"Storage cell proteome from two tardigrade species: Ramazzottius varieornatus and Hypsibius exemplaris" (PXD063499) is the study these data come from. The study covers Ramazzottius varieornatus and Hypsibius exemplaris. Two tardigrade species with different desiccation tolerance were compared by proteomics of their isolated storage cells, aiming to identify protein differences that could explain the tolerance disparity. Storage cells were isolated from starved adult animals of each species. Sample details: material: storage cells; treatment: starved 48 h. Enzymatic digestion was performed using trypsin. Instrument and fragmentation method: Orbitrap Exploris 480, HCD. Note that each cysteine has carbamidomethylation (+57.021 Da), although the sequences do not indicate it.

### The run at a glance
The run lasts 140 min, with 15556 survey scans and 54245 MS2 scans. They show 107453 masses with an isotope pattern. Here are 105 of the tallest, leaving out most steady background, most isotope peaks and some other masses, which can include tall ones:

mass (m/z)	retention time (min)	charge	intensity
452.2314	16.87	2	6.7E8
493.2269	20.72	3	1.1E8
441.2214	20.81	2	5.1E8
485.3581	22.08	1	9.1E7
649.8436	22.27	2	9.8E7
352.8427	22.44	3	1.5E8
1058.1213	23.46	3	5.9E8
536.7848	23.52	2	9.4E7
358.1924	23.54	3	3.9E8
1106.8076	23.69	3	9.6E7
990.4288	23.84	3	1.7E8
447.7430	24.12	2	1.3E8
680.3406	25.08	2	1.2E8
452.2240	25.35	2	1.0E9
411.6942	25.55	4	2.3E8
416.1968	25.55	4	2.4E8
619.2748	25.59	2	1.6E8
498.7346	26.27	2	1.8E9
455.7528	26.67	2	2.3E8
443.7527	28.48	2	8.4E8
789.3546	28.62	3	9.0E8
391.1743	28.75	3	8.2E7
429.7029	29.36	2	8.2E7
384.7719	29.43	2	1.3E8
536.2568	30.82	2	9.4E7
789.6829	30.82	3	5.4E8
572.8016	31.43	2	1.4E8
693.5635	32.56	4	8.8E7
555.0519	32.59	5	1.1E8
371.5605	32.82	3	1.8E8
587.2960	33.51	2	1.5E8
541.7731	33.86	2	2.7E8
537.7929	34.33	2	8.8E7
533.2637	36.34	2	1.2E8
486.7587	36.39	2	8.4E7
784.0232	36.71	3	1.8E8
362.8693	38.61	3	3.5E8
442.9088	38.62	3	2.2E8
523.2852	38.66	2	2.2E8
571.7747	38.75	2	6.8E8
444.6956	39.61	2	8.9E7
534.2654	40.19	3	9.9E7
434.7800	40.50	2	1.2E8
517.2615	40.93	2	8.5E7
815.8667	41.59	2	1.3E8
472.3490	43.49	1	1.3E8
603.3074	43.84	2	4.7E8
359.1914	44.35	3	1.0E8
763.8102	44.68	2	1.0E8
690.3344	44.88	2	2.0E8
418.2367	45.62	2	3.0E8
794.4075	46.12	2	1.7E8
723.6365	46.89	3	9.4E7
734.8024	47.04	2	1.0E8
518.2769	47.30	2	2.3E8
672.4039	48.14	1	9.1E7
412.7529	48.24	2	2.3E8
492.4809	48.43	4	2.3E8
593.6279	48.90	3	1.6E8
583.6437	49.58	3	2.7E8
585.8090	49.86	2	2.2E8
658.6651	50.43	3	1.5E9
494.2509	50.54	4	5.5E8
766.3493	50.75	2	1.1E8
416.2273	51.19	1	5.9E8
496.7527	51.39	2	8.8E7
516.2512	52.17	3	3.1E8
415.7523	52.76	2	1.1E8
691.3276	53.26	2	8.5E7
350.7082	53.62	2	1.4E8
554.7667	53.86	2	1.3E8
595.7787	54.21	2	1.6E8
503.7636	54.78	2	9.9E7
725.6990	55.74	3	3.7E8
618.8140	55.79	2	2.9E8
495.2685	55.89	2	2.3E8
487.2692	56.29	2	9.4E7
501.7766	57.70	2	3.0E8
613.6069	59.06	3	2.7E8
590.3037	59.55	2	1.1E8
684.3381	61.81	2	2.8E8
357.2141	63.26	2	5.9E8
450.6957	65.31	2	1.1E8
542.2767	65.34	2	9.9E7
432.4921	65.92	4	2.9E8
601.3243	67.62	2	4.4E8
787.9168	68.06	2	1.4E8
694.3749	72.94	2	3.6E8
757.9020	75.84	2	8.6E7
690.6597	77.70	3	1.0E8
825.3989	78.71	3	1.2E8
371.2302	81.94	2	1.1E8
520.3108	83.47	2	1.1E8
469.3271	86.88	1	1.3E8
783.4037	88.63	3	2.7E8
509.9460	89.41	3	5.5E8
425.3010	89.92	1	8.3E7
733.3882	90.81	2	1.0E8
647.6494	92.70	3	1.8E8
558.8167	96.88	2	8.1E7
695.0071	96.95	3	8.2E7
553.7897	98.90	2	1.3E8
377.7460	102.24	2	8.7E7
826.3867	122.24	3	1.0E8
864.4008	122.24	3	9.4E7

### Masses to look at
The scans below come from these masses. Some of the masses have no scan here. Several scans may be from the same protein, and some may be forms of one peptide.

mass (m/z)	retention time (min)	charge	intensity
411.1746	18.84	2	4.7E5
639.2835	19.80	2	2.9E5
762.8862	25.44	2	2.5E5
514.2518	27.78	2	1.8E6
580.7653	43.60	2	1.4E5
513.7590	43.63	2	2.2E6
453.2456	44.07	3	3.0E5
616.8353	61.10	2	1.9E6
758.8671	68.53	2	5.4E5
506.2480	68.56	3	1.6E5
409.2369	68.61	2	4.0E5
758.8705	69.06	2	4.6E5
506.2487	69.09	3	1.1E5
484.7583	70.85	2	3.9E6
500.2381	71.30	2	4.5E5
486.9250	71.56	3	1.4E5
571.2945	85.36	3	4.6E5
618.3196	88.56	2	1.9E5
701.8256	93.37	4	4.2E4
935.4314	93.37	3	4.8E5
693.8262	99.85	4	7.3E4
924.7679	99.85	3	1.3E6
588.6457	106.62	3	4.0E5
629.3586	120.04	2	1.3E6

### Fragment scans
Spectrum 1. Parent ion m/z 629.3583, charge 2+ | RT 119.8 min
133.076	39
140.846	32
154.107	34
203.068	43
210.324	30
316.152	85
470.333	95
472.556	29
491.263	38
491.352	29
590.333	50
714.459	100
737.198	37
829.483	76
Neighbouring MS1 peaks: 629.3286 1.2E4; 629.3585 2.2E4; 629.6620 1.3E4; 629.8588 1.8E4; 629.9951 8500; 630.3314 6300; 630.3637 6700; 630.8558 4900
Peptide call: SDLLDPFPLLK, 0.98
From: glutathione transferase (RvY_10057-1, A0A1D1VBI5)
Peak identities:
mz,ion
714.46,y6
470.33,y4
316.15,b3
829.48,y7
203.07,b2

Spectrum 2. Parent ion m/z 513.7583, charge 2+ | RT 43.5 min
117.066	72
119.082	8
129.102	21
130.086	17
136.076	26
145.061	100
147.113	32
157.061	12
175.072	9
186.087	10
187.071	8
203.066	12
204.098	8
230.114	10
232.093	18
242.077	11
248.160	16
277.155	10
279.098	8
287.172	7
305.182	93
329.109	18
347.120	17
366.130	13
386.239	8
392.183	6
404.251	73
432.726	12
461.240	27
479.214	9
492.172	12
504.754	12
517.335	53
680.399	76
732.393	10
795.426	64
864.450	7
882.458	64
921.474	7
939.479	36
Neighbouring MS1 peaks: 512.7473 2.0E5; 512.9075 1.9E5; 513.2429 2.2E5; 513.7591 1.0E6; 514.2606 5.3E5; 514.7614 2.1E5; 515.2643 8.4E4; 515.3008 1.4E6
Peptide call: SGSDYLVGTK, 0.99
From: glutathione transferase (RvY_10057-1, A0A1D1VBI5)
Peak identities:
mz,ion
145.06,b2
305.18,y3
680.40,y6
404.25,y4
117.07,a2
795.43,y7
882.46,y8
517.34,y5
939.48,y9
147.11,y1
461.24,y9-H2O²⁺
136.08,Imm-Y
129.10,y1-H2O
329.11,b4-H2O
232.09,b3
347.12,b4
130.09,y1-NH3
248.16,y2
366.13,int SDY
203.07,int SD
432.73,y8-H2O²⁺
504.75,precursor-H2O²⁺
492.17,b5-H2O
277.16,int YL
175.07,int SD-CO
479.21,int SDYL
204.10,a3
386.24,y4-H2O
279.10,int DY
864.45,y8-H2O
921.47,y9-H2O
287.17,y3-H2O
392.18,int DYL

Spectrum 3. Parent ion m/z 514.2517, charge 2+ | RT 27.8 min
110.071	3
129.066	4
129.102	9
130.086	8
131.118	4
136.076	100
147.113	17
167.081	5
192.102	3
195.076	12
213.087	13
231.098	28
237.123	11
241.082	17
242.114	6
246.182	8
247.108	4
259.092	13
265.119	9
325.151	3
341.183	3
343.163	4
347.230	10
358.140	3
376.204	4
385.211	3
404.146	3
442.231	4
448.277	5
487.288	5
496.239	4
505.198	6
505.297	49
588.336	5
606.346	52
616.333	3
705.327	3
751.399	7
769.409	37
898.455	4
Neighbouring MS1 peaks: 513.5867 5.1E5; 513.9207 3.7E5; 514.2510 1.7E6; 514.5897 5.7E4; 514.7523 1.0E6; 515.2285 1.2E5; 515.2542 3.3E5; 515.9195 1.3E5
Peptide call: EEYTGTTVK, 0.99
From: glutathione transferase (RvY_10057-1, A0A1D1VBI5)
Peak identities:
mz,ion
136.08,Imm-Y
606.35,y6
505.30,y5
769.41,y7
231.10,a2
147.11,y1
241.08,b2-H2O
259.09,b2
237.12,int YT-CO
347.23,y3
265.12,int YT
129.10,y1-H2O
246.18,y2
130.09,y1-NH3
751.40,y7-H2O
505.20,b4-H2O
448.28,y4
487.29,y5-H2O
588.34,y6-H2O
247.11,int YT-H2O
898.46,y8
376.20,y7-H2O²⁺
385.21,y7²⁺
404.15,b3-H2O

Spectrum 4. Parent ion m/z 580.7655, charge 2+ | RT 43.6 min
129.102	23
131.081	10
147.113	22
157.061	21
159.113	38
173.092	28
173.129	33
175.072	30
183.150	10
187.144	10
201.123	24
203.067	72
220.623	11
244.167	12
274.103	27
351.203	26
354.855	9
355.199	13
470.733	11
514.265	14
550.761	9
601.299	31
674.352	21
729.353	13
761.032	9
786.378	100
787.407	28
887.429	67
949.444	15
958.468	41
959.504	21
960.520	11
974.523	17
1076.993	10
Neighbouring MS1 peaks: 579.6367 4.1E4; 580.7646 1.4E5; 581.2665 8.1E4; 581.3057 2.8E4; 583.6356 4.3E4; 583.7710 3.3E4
Peptide call: SDATGQSYGFK, 0.99
From: CUB domain-containing protein (RvY_16795, A0A1D1VZS5)
Peak identities:
mz,ion
786.38,y7
203.07,b2
887.43,y8
958.47,y9
601.30,y5
175.07,a2
173.09,int AT
274.10,b3
351.20,y3
129.10,y1-H2O
147.11,y1
514.27,y4
729.35,y6
470.73,y9-H2O²⁺

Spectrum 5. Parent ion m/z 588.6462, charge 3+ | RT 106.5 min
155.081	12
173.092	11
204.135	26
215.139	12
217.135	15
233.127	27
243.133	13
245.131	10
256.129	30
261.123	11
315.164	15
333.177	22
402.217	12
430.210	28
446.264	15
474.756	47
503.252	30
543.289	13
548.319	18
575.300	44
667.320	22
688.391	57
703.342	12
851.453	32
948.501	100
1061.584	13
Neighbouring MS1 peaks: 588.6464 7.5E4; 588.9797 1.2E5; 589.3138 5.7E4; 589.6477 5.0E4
Peptide call: ATTPFGQLPYIEIEGK, 0.99
From: glutathione transferase (RvY_10057-1, A0A1D1VBI5)
Peak identities:
mz,ion
948.50,y8
688.39,y6
474.76,y8²⁺
575.30,y5
851.45,y7
256.13,b3-H2O
503.25,int PYIE
430.21,int PFGQ
233.13,int PY-CO
204.14,y2
333.18,y3
446.26,y4
217.14,int PF-CO
315.16,y3-H2O
243.13,int IE
1061.58,y9
703.34,b7
215.14,int IE-CO
155.08,b2-H2O
261.12,int PY
173.09,b2
245.13,int PF

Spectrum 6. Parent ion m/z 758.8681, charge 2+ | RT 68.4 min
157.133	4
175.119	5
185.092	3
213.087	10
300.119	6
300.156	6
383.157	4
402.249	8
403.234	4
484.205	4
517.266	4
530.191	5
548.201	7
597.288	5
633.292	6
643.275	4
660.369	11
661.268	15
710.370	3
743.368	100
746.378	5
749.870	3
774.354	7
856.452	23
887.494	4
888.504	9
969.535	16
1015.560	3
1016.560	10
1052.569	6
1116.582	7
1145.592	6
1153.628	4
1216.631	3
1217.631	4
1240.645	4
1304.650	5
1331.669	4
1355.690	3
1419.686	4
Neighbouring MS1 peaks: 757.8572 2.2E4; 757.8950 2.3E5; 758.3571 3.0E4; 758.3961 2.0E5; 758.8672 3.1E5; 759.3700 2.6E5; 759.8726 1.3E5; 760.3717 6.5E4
Peptide call: PDSTM(+15.99)LIPEDNIR, 0.99
From: Nuclear receptor 2C2-associated protein (RvY_09316, A0A1D1VBE1)
Peak identities:
mz,ion
743.37,y6
856.45,y7
969.54,y8
213.09,b2
402.25,y3
548.20,b5
300.12,b3
1052.57,y9-CH4SO
175.12,y1
1304.65,y11
597.29,b6-CH4SO
530.19,b5-H2O
383.16,b4-H2O
1419.69,y12
1153.63,y10-CH4SO
1240.65,y11-CH4SO
484.21,b5-CH4SO
643.28,b6-H2O
749.87,precursor-H2O²⁺
185.09,a2
710.37,b7-CH4SO

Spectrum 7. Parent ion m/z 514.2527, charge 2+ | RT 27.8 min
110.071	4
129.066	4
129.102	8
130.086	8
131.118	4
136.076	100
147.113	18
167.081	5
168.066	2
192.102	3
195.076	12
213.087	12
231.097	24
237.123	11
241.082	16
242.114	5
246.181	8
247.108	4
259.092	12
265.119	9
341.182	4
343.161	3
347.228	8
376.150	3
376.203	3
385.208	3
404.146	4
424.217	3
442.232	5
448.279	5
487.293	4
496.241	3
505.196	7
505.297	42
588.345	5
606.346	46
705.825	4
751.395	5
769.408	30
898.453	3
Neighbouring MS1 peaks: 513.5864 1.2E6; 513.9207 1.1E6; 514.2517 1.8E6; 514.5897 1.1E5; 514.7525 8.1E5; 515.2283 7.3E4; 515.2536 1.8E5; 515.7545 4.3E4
Same precursor as scan 3 and at about the same time. The peaks in common include scan 3's y2, y3, y4, y5, y6, y7, y7²⁺ and y8.
Peptide call: EEYTGTTVK, 0.99
From: glutathione transferase (RvY_10057-1, A0A1D1VBI5)
Peak identities:
mz,ion
136.08,Imm-Y
606.35,y6
505.30,y5
769.41,y7
231.10,a2
147.11,y1
241.08,b2-H2O
259.09,b2
237.12,int YT-CO
265.12,int YT
130.09,y1-NH3
129.10,y1-H2O
246.18,y2
347.23,y3
505.20,b4-H2O
751.40,y7-H2O
448.28,y4
247.11,int YT-H2O
404.15,b3-H2O
898.45,y8
385.21,y7²⁺
376.20,y7-H2O²⁺

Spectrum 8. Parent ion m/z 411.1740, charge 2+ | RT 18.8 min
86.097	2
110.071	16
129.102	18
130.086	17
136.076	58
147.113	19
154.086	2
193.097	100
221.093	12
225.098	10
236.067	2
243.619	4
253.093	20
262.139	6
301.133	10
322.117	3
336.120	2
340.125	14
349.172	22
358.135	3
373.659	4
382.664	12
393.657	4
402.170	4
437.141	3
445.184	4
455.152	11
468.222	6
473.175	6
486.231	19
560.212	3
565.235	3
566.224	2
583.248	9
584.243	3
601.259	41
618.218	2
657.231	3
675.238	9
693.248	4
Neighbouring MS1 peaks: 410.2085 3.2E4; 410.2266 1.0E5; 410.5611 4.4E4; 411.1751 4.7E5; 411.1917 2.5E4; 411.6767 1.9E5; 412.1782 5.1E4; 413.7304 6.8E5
Peptide call: GYDHSDK, 0.99
From: S-adenosylmethionine synthase (RvY_08551-1, A0A1D1VEA7)
Peak identities:
mz,ion
193.10,a2
136.08,Imm-Y
601.26,y5
349.17,y3
253.09,int DH
147.11,y1
486.23,y4
129.10,y1-H2O
130.09,y1-NH3
110.07,Imm-H
340.13,int DHS
382.66,y6²⁺
221.09,b2
455.15,int DHSD
301.13,y5²⁺
225.10,int HS
583.25,y5-H2O
675.24,b6
468.22,y4-H2O
473.18,b4
262.14,y2
243.62,y4²⁺
402.17,precursor-H2O²⁺
373.66,y6-H2O²⁺
445.18,a4
657.23,b6-H2O
560.21,b5
322.12,int DHS-H2O
336.12,b3

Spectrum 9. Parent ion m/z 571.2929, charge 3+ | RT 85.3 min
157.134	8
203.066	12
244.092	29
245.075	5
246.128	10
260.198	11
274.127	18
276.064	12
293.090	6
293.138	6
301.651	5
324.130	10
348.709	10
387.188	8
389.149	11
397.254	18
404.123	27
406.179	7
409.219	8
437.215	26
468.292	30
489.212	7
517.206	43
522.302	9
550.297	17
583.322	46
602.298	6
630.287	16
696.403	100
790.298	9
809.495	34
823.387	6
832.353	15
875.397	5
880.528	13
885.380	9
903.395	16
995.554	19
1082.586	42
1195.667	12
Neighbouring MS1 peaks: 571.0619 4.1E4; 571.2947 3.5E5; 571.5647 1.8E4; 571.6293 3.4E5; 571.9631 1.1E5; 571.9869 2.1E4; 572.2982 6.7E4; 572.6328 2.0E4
Peptide call: LCDQISDAILDAHLK, 0.99
From: S-adenosylmethionine synthase (RvY_08551-1, A0A1D1VEA7)
Peak identities:
mz,ion
696.40,y6
583.32,y5
517.21,b4
1082.59,y10
809.50,y7
468.29,y4
244.09,int DQ
404.12,int CDQ
437.22,int LDAH
995.55,y9
274.13,b2
397.25,y3
630.29,b5
903.40,b8
832.35,b7
880.53,y8
1195.67,y11
203.07,int SD
276.06,int CD
260.20,y2
389.15,b3
246.13,a2
324.13,int DAH
348.71,y6²⁺
885.38,b8-H2O
387.19,int ISDA
489.21,a4
602.30,a5
875.40,a8

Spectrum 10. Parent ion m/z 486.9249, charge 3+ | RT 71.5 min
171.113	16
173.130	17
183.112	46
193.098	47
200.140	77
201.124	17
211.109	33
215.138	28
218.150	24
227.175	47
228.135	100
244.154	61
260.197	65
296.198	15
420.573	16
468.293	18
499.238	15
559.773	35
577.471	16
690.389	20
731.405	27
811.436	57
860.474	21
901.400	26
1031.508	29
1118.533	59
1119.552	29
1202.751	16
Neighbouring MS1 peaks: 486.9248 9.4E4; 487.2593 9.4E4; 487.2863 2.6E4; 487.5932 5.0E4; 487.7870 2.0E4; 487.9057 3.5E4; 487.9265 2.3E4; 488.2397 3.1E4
Peptide call: LNISGYDDLHIAK, 0.95
From: AMP deaminase (RvY_18182-1, A0A1D1W4T6)
Peak identities:
mz,ion
228.14,b2
200.14,a2
1118.53,y10
811.44,y7
559.77,y10²⁺
211.11,b2-NH3
1031.51,y9
218.15,y2
468.29,y4
201.12,y2-NH3

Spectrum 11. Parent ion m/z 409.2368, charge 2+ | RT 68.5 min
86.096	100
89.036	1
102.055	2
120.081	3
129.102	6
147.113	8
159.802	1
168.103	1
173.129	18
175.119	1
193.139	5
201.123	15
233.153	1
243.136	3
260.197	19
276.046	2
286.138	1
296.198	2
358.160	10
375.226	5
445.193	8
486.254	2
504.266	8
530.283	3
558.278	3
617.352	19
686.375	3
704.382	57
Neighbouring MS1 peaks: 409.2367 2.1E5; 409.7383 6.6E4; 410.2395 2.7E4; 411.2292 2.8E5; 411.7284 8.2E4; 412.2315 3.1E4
Peptide call: ISLEDLK, 0.98
From: S-adenosylmethionine synthase (RvY_08551-1, A0A1D1VEA7)
Peak identities:
mz,ion
86.10,Imm-L/I
704.38,y6
617.35,y5
260.20,y2
173.13,a2
201.12,b2
358.16,int LED
504.27,y4
147.11,y1
445.19,int SLED
129.10,y1-H2O
375.23,y3
686.38,y6-H2O
530.28,a5
243.14,int LE
558.28,b5
296.20,b3-H2O
102.06,Imm-E
486.25,y4-H2O

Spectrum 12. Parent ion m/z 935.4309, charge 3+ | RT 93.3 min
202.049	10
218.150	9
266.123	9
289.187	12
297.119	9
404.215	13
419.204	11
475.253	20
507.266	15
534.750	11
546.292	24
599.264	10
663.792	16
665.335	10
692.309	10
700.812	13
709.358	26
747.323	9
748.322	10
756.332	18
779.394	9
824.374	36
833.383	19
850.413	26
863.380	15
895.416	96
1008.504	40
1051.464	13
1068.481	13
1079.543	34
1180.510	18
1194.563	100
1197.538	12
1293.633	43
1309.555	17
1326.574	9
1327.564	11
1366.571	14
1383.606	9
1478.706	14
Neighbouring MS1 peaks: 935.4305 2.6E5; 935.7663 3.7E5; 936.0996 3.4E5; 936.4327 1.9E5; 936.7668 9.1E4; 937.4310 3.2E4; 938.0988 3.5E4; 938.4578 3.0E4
Peptide call: QHGLAGTNAW(+31.99)EEGQVDALADYAADAAK, 0.90
From: glutathione transferase (RvY_10057-1, A0A1D1VBI5)
Peak identities:
mz,ion
1194.56,y12
895.42,y9
1293.63,y13
1008.50,y10
824.37,y8
1079.54,y11
850.41,b9
709.36,y7
546.29,y6
475.25,y5
833.38,b9-NH3
756.33,b14²⁺
1180.51,b11-NH3
1309.56,b12-NH3
663.79,b12²⁺
863.38,b16²⁺
507.27,b5
1366.57,b13-NH3
1478.71,y15
1051.46,b10-NH3
404.22,y4
1068.48,b10
1197.54,b11
289.19,y3
534.75,b10²⁺
419.20,b4-NH3
599.26,b11²⁺
665.34,b7
692.31,b13²⁺
1326.57,b12
218.15,y2
1383.61,b13
779.39,b8
747.32,b14-H2O²⁺
266.12,b2

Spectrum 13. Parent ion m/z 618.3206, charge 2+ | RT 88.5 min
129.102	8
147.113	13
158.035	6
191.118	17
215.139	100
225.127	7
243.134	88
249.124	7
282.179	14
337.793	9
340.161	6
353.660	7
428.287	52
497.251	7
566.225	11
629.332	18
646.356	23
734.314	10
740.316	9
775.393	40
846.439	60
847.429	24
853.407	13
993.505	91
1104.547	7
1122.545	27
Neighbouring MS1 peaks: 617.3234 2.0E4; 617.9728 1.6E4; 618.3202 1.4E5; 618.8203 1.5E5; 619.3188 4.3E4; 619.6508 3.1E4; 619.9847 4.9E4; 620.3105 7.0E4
Peptide call: IEFAEW(+31.99)PAIK, 0.90
From: glutathione transferase (RvY_10057-1, A0A1D1VBI5)
Peak identities:
mz,ion
215.14,a2
993.51,y8
243.13,b2
846.44,y7
428.29,y4
775.39,y6
1122.55,y9
646.36,y5
629.33,y5-NH3
282.18,int PAI
147.11,y1
566.23,int FAEW(+31.99)
129.10,y1-H2O
497.25,y8²⁺

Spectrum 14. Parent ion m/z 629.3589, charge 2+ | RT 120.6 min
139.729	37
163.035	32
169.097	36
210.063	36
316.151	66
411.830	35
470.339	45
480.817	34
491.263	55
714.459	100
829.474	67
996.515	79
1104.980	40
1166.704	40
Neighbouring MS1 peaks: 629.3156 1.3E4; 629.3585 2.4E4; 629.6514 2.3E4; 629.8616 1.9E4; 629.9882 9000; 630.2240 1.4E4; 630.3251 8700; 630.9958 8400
Same precursor as scan 1. The peaks in common include that scan's b3, y4, y6 and y7.
Peptide call: SDLLDPFPLLK, 0.90
From: glutathione transferase (RvY_10057-1, A0A1D1VBI5)
Peak identities:
mz,ion
714.46,y6
829.47,y7
316.15,b3
470.34,y4

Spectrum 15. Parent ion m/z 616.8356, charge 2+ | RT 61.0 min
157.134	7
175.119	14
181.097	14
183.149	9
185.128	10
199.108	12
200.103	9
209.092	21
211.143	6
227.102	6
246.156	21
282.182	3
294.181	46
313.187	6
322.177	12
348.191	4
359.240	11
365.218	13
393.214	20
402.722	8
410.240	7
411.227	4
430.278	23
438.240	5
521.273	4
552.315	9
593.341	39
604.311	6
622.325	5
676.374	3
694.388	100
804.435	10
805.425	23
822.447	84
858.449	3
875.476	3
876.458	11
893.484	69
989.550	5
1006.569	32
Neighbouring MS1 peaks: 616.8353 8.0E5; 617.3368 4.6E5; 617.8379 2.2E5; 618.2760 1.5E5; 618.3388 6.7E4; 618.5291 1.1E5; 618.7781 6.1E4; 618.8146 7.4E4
Peptide call: EPLAQTYAIAR, 0.99
From: glutathione transferase (RvY_10057-1, A0A1D1VBI5)
Peak identities:
mz,ion
694.39,y6
822.45,y7
893.48,y8
593.34,y5
1006.57,y9
430.28,y4
805.43,y7-NH3
246.16,y2
209.09,b2-H2O
393.21,b4-H2O
175.12,y1
199.11,a2
322.18,b3-H2O
876.46,y8-NH3
359.24,y3
185.13,int LA
804.44,y7-H2O
552.32,y10²⁺
183.15,int PL-CO
200.10,int AQ
402.72,y7-H2O²⁺
157.13,int LA-CO
410.24,int PLAQ
227.10,b2
211.14,int PL
313.19,int LAQ
622.33,b6-H2O
989.55,y9-NH3
438.24,y8-H2O²⁺
521.27,b5-H2O
348.19,int YAI
411.23,b4
875.48,y8-H2O
676.37,y6-H2O
282.18,int PLA

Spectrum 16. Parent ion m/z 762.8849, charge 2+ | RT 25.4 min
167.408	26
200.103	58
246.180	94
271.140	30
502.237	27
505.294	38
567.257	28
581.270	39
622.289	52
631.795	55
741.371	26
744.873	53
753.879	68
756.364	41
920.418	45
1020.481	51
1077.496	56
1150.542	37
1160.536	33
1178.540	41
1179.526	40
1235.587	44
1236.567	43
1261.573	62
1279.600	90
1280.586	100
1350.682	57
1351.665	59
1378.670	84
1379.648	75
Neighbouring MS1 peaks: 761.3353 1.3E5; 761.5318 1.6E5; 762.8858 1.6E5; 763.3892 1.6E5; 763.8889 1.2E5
Compared with scan 7, the neutral mass is about 497.26 Da heavier. The peaks in common include scan 7's y2 and y5. Shifted by that mass: that scan's b2 to 756.36 (b7 here).
Peptide call: AQAAREEYTGTTVK, 0.99
From: glutathione transferase (RvY_10057-1, A0A1D1VBI5)
Peak identities:
mz,ion
246.18,y2
1279.60,b12
1378.67,b13
753.88,precursor-H2O²⁺
1261.57,b12-H2O
200.10,b2
1077.50,b10
631.80,b12-NH3²⁺
1020.48,b9
756.36,b7
1178.54,b11
581.27,b11-NH3²⁺
505.29,y5
1150.54,a11
1160.54,b11-H2O
271.14,b3
502.24,b9-NH3²⁺

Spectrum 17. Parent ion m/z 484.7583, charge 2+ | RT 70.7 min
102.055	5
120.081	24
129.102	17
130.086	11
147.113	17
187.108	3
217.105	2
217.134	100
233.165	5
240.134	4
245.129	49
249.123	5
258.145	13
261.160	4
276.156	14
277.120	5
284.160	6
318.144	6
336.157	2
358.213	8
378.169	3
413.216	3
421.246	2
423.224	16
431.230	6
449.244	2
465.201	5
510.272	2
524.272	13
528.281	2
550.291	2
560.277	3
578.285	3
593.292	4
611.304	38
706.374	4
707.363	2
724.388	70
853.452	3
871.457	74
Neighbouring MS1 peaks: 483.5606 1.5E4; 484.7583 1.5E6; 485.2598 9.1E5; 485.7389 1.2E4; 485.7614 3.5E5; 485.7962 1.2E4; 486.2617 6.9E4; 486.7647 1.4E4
Peptide call: PFLSTFEK, 0.99
From: glutathione transferase (RvY_10057-1, A0A1D1VBI5)
Peak identities:
mz,ion
217.13,a2
871.46,y7
724.39,y6
245.13,b2
611.30,y5
120.08,Imm-F
147.11,y1
129.10,y1-H2O
423.22,y3
276.16,y2
524.27,y4
258.15,y2-H2O
130.09,y1-NH3
358.21,b3
318.14,int STF-H2O
277.12,int FE
465.20,int STFE
249.12,int TF
102.06,Imm-E
233.17,int FL-CO
706.37,y6-H2O
593.29,y5-H2O
261.16,int FL
853.45,y7-H2O
378.17,int TFE
336.16,int STF
707.36,y6-NH3
528.28,b5-H2O

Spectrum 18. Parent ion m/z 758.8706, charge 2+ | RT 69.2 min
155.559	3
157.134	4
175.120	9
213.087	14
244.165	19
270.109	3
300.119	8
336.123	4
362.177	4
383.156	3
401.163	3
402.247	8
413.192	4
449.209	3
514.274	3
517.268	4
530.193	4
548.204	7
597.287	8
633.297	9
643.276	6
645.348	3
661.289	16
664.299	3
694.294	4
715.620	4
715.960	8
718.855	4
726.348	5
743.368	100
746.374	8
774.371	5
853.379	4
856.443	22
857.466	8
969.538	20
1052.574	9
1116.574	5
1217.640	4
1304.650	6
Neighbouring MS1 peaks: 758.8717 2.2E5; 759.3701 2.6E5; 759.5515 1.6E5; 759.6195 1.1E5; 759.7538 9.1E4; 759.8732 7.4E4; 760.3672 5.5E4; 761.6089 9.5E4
The same precursor as scan 6. The peaks in common include that scan's b3, b5, y1, y3, y6, y7, y8 and y11.
Peptide call: PDSTM(+15.99)LIPEDNIR, 0.99
From: Nuclear receptor 2C2-associated protein (RvY_09316, A0A1D1VBE1)
Peak identities:
mz,ion
743.37,y6
856.44,y7
969.54,y8
661.29,b6
213.09,b2
1052.57,y9-CH4SO
175.12,y1
597.29,b6-CH4SO
402.25,y3
746.37,a7
300.12,b3
548.20,b5
643.28,b6-H2O
1304.65,y11
726.35,y6-NH3
774.37,b7
1116.57,y9
362.18,int TM(+15.99)L
517.27,y4
1217.64,y10
530.19,b5-H2O
336.12,int STM(+15.99)
449.21,int STM(+15.99)L
383.16,b4-H2O
401.16,b4

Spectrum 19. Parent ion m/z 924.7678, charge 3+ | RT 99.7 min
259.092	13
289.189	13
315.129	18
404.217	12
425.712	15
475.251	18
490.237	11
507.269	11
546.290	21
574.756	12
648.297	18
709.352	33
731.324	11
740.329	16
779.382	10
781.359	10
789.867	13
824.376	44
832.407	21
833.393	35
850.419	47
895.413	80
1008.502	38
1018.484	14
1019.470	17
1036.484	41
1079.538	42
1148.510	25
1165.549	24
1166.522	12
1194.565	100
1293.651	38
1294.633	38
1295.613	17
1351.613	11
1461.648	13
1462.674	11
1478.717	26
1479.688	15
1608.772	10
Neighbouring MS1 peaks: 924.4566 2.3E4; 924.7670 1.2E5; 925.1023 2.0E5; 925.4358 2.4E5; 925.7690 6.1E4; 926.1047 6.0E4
Against scan 12, this peptide measures about 31.99 Da lighter. Shared peaks include that scan's y7, y8, y9, y10, y11, y12, y13 and y15. Moved by the same mass, divided by the ion's charge: scan 12's b10 to 1036.48, b11 to 1165.55, b13 to 1351.61, b14²⁺ to 740.33.
Peptide call: QHGLAGTNAWEEGQVDALADYAADAAK, 0.99
From: glutathione transferase (RvY_10057-1, A0A1D1VBI5)
Peak identities:
mz,ion
1194.57,y12
895.41,y9
850.42,b9
824.38,y8
1079.54,y11
1036.48,b10
1008.50,y10
1293.65,y13
833.39,b9-NH3
709.35,y7
1478.72,y15
1148.51,b11-NH3
1165.55,b11
832.41,b9-H2O
546.29,y6
475.25,y5
315.13,int EGQ
648.30,b7-NH3
1019.47,b10-NH3
740.33,b14²⁺
1479.69,b14
425.71,b9²⁺
1018.48,b10-H2O
1461.65,b14-H2O
259.09,int EE
289.19,y3
789.87,b15²⁺
404.22,y4
574.76,b11-NH3²⁺
1351.61,b13
507.27,b5
731.32,b14-H2O²⁺
490.24,b5-NH3
781.36,b15-NH3²⁺
779.38,b8

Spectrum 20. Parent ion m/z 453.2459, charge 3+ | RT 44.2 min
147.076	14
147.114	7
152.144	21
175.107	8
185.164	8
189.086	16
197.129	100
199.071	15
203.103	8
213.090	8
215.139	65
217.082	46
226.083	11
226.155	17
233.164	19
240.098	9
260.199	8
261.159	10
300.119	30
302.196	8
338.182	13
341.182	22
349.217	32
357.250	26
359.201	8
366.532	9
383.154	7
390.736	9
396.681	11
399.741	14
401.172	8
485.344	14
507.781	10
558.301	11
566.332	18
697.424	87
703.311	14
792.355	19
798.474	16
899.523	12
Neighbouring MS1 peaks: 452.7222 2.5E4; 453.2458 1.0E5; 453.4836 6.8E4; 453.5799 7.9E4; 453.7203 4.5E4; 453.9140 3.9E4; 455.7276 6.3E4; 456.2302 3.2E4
Peptide call: EITDTTPDKPKL, 0.99
From: MICOS complex subunit MIC10 (RvY_13618-1, A0A1D1VNH7)
Peak identities:
mz,ion
697.42,y6
215.14,a2
349.22,y6²⁺
357.25,y3
341.18,int PDK
566.33,int PDKPK
798.47,y7
399.74,y7²⁺
485.34,y4
899.52,y8
558.30,y10²⁺
507.78,y9²⁺
390.74,y7-H2O²⁺
260.20,y2

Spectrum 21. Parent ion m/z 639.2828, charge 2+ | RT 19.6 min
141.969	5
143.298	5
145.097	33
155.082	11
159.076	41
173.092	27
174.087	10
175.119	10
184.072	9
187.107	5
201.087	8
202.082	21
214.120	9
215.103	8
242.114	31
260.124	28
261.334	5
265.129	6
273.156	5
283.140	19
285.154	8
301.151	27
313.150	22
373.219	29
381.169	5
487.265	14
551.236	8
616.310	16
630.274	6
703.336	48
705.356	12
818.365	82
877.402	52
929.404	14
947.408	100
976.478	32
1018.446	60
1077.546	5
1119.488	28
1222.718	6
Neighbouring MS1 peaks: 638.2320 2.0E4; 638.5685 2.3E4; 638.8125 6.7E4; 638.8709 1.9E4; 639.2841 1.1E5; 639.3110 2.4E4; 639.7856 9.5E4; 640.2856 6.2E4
Peptide call: SATAEDSENPTR, 0.99
From: Uncharacterized protein (RvY_03398-1, A0A1D1URP7)
Peak identities:
mz,ion
947.41,y8
818.37,y7
1018.45,y9
703.34,y6
159.08,b2
145.10,int AT-CO
242.11,b3-H2O
373.22,y3
260.12,b3
1119.49,y10
173.09,int AT
313.15,b4-H2O
616.31,y5
487.27,y4
929.40,y8-H2O
155.08,int AT-H2O
175.12,y1
201.09,int AE
630.27,precursor-H2O²⁺

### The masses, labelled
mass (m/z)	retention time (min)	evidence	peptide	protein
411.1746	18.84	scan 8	GYDHSDK	S-adenosylmethionine synthase (A0A1D1VEA7)
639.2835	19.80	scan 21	SATAEDSENPTR	Uncharacterized protein (A0A1D1URP7)
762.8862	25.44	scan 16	AQAAREEYTGTTVK	glutathione transferase (A0A1D1VBI5)
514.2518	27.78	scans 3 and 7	EEYTGTTVK	glutathione transferase (A0A1D1VBI5)
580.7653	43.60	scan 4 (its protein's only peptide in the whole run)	SDATGQSYGFK	CUB domain-containing protein (A0A1D1VZS5) (rests on one peptide)
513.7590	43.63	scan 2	SGSDYLVGTK	glutathione transferase (A0A1D1VBI5)
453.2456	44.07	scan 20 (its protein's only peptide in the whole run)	EITDTTPDKPKL	MICOS complex subunit MIC10 (A0A1D1VNH7) (rests on one peptide)
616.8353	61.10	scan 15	EPLAQTYAIAR	glutathione transferase (A0A1D1VBI5)
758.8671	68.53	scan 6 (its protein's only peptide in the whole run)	PDSTM(+15.99)LIPEDNIR	Nuclear receptor 2C2-associated protein (A0A1D1VBE1) (rests on one peptide)
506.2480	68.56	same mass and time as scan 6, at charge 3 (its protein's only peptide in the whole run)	PDSTM(+15.99)LIPEDNIR	Nuclear receptor 2C2-associated protein (A0A1D1VBE1) (rests on one peptide)
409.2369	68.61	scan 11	ISLEDLK	S-adenosylmethionine synthase (A0A1D1VEA7)
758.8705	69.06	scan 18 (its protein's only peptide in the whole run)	PDSTM(+15.99)LIPEDNIR	Nuclear receptor 2C2-associated protein (A0A1D1VBE1) (rests on one peptide)
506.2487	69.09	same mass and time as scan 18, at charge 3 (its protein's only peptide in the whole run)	PDSTM(+15.99)LIPEDNIR	Nuclear receptor 2C2-associated protein (A0A1D1VBE1) (rests on one peptide)
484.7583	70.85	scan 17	PFLSTFEK	glutathione transferase (A0A1D1VBI5)
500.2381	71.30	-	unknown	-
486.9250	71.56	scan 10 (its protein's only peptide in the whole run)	LNISGYDDLHIAK	AMP deaminase (A0A1D1W4T6) (rests on one peptide)
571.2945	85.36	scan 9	LCDQISDAILDAHLK	S-adenosylmethionine synthase (A0A1D1VEA7)
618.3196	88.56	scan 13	IEFAEW(+31.99)PAIK	glutathione transferase (A0A1D1VBI5)
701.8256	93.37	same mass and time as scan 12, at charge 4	QHGLAGTNAW(+31.99)EEGQVDALADYAADAAK	glutathione transferase (A0A1D1VBI5)
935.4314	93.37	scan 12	QHGLAGTNAW(+31.99)EEGQVDALADYAADAAK	glutathione transferase (A0A1D1VBI5)
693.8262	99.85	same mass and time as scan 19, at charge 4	QHGLAGTNAWEEGQVDALADYAADAAK	glutathione transferase (A0A1D1VBI5)
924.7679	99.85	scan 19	QHGLAGTNAWEEGQVDALADYAADAAK	glutathione transferase (A0A1D1VBI5)
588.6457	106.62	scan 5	ATTPFGQLPYIEIEGK	glutathione transferase (A0A1D1VBI5)
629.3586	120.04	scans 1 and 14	SDLLDPFPLLK	glutathione transferase (A0A1D1VBI5)

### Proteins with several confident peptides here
- Scans 1, 2, 3, 5, 7, 12, 13, 14, 15, 16, 17 and 19: 9 peptides of glutathione transferase (RvY_10057-1, A0A1D1VBI5). These scans cover residues 35-71, 76-102, 119-140, 147-156 and 176-186 of its 210 residues.
- Scans 8, 9 and 11: 3 peptides of S-adenosylmethionine synthase (RvY_08551-1, A0A1D1VEA7). These scans cover residues 35-49, 93-99 and 215-221 of its 399 residues.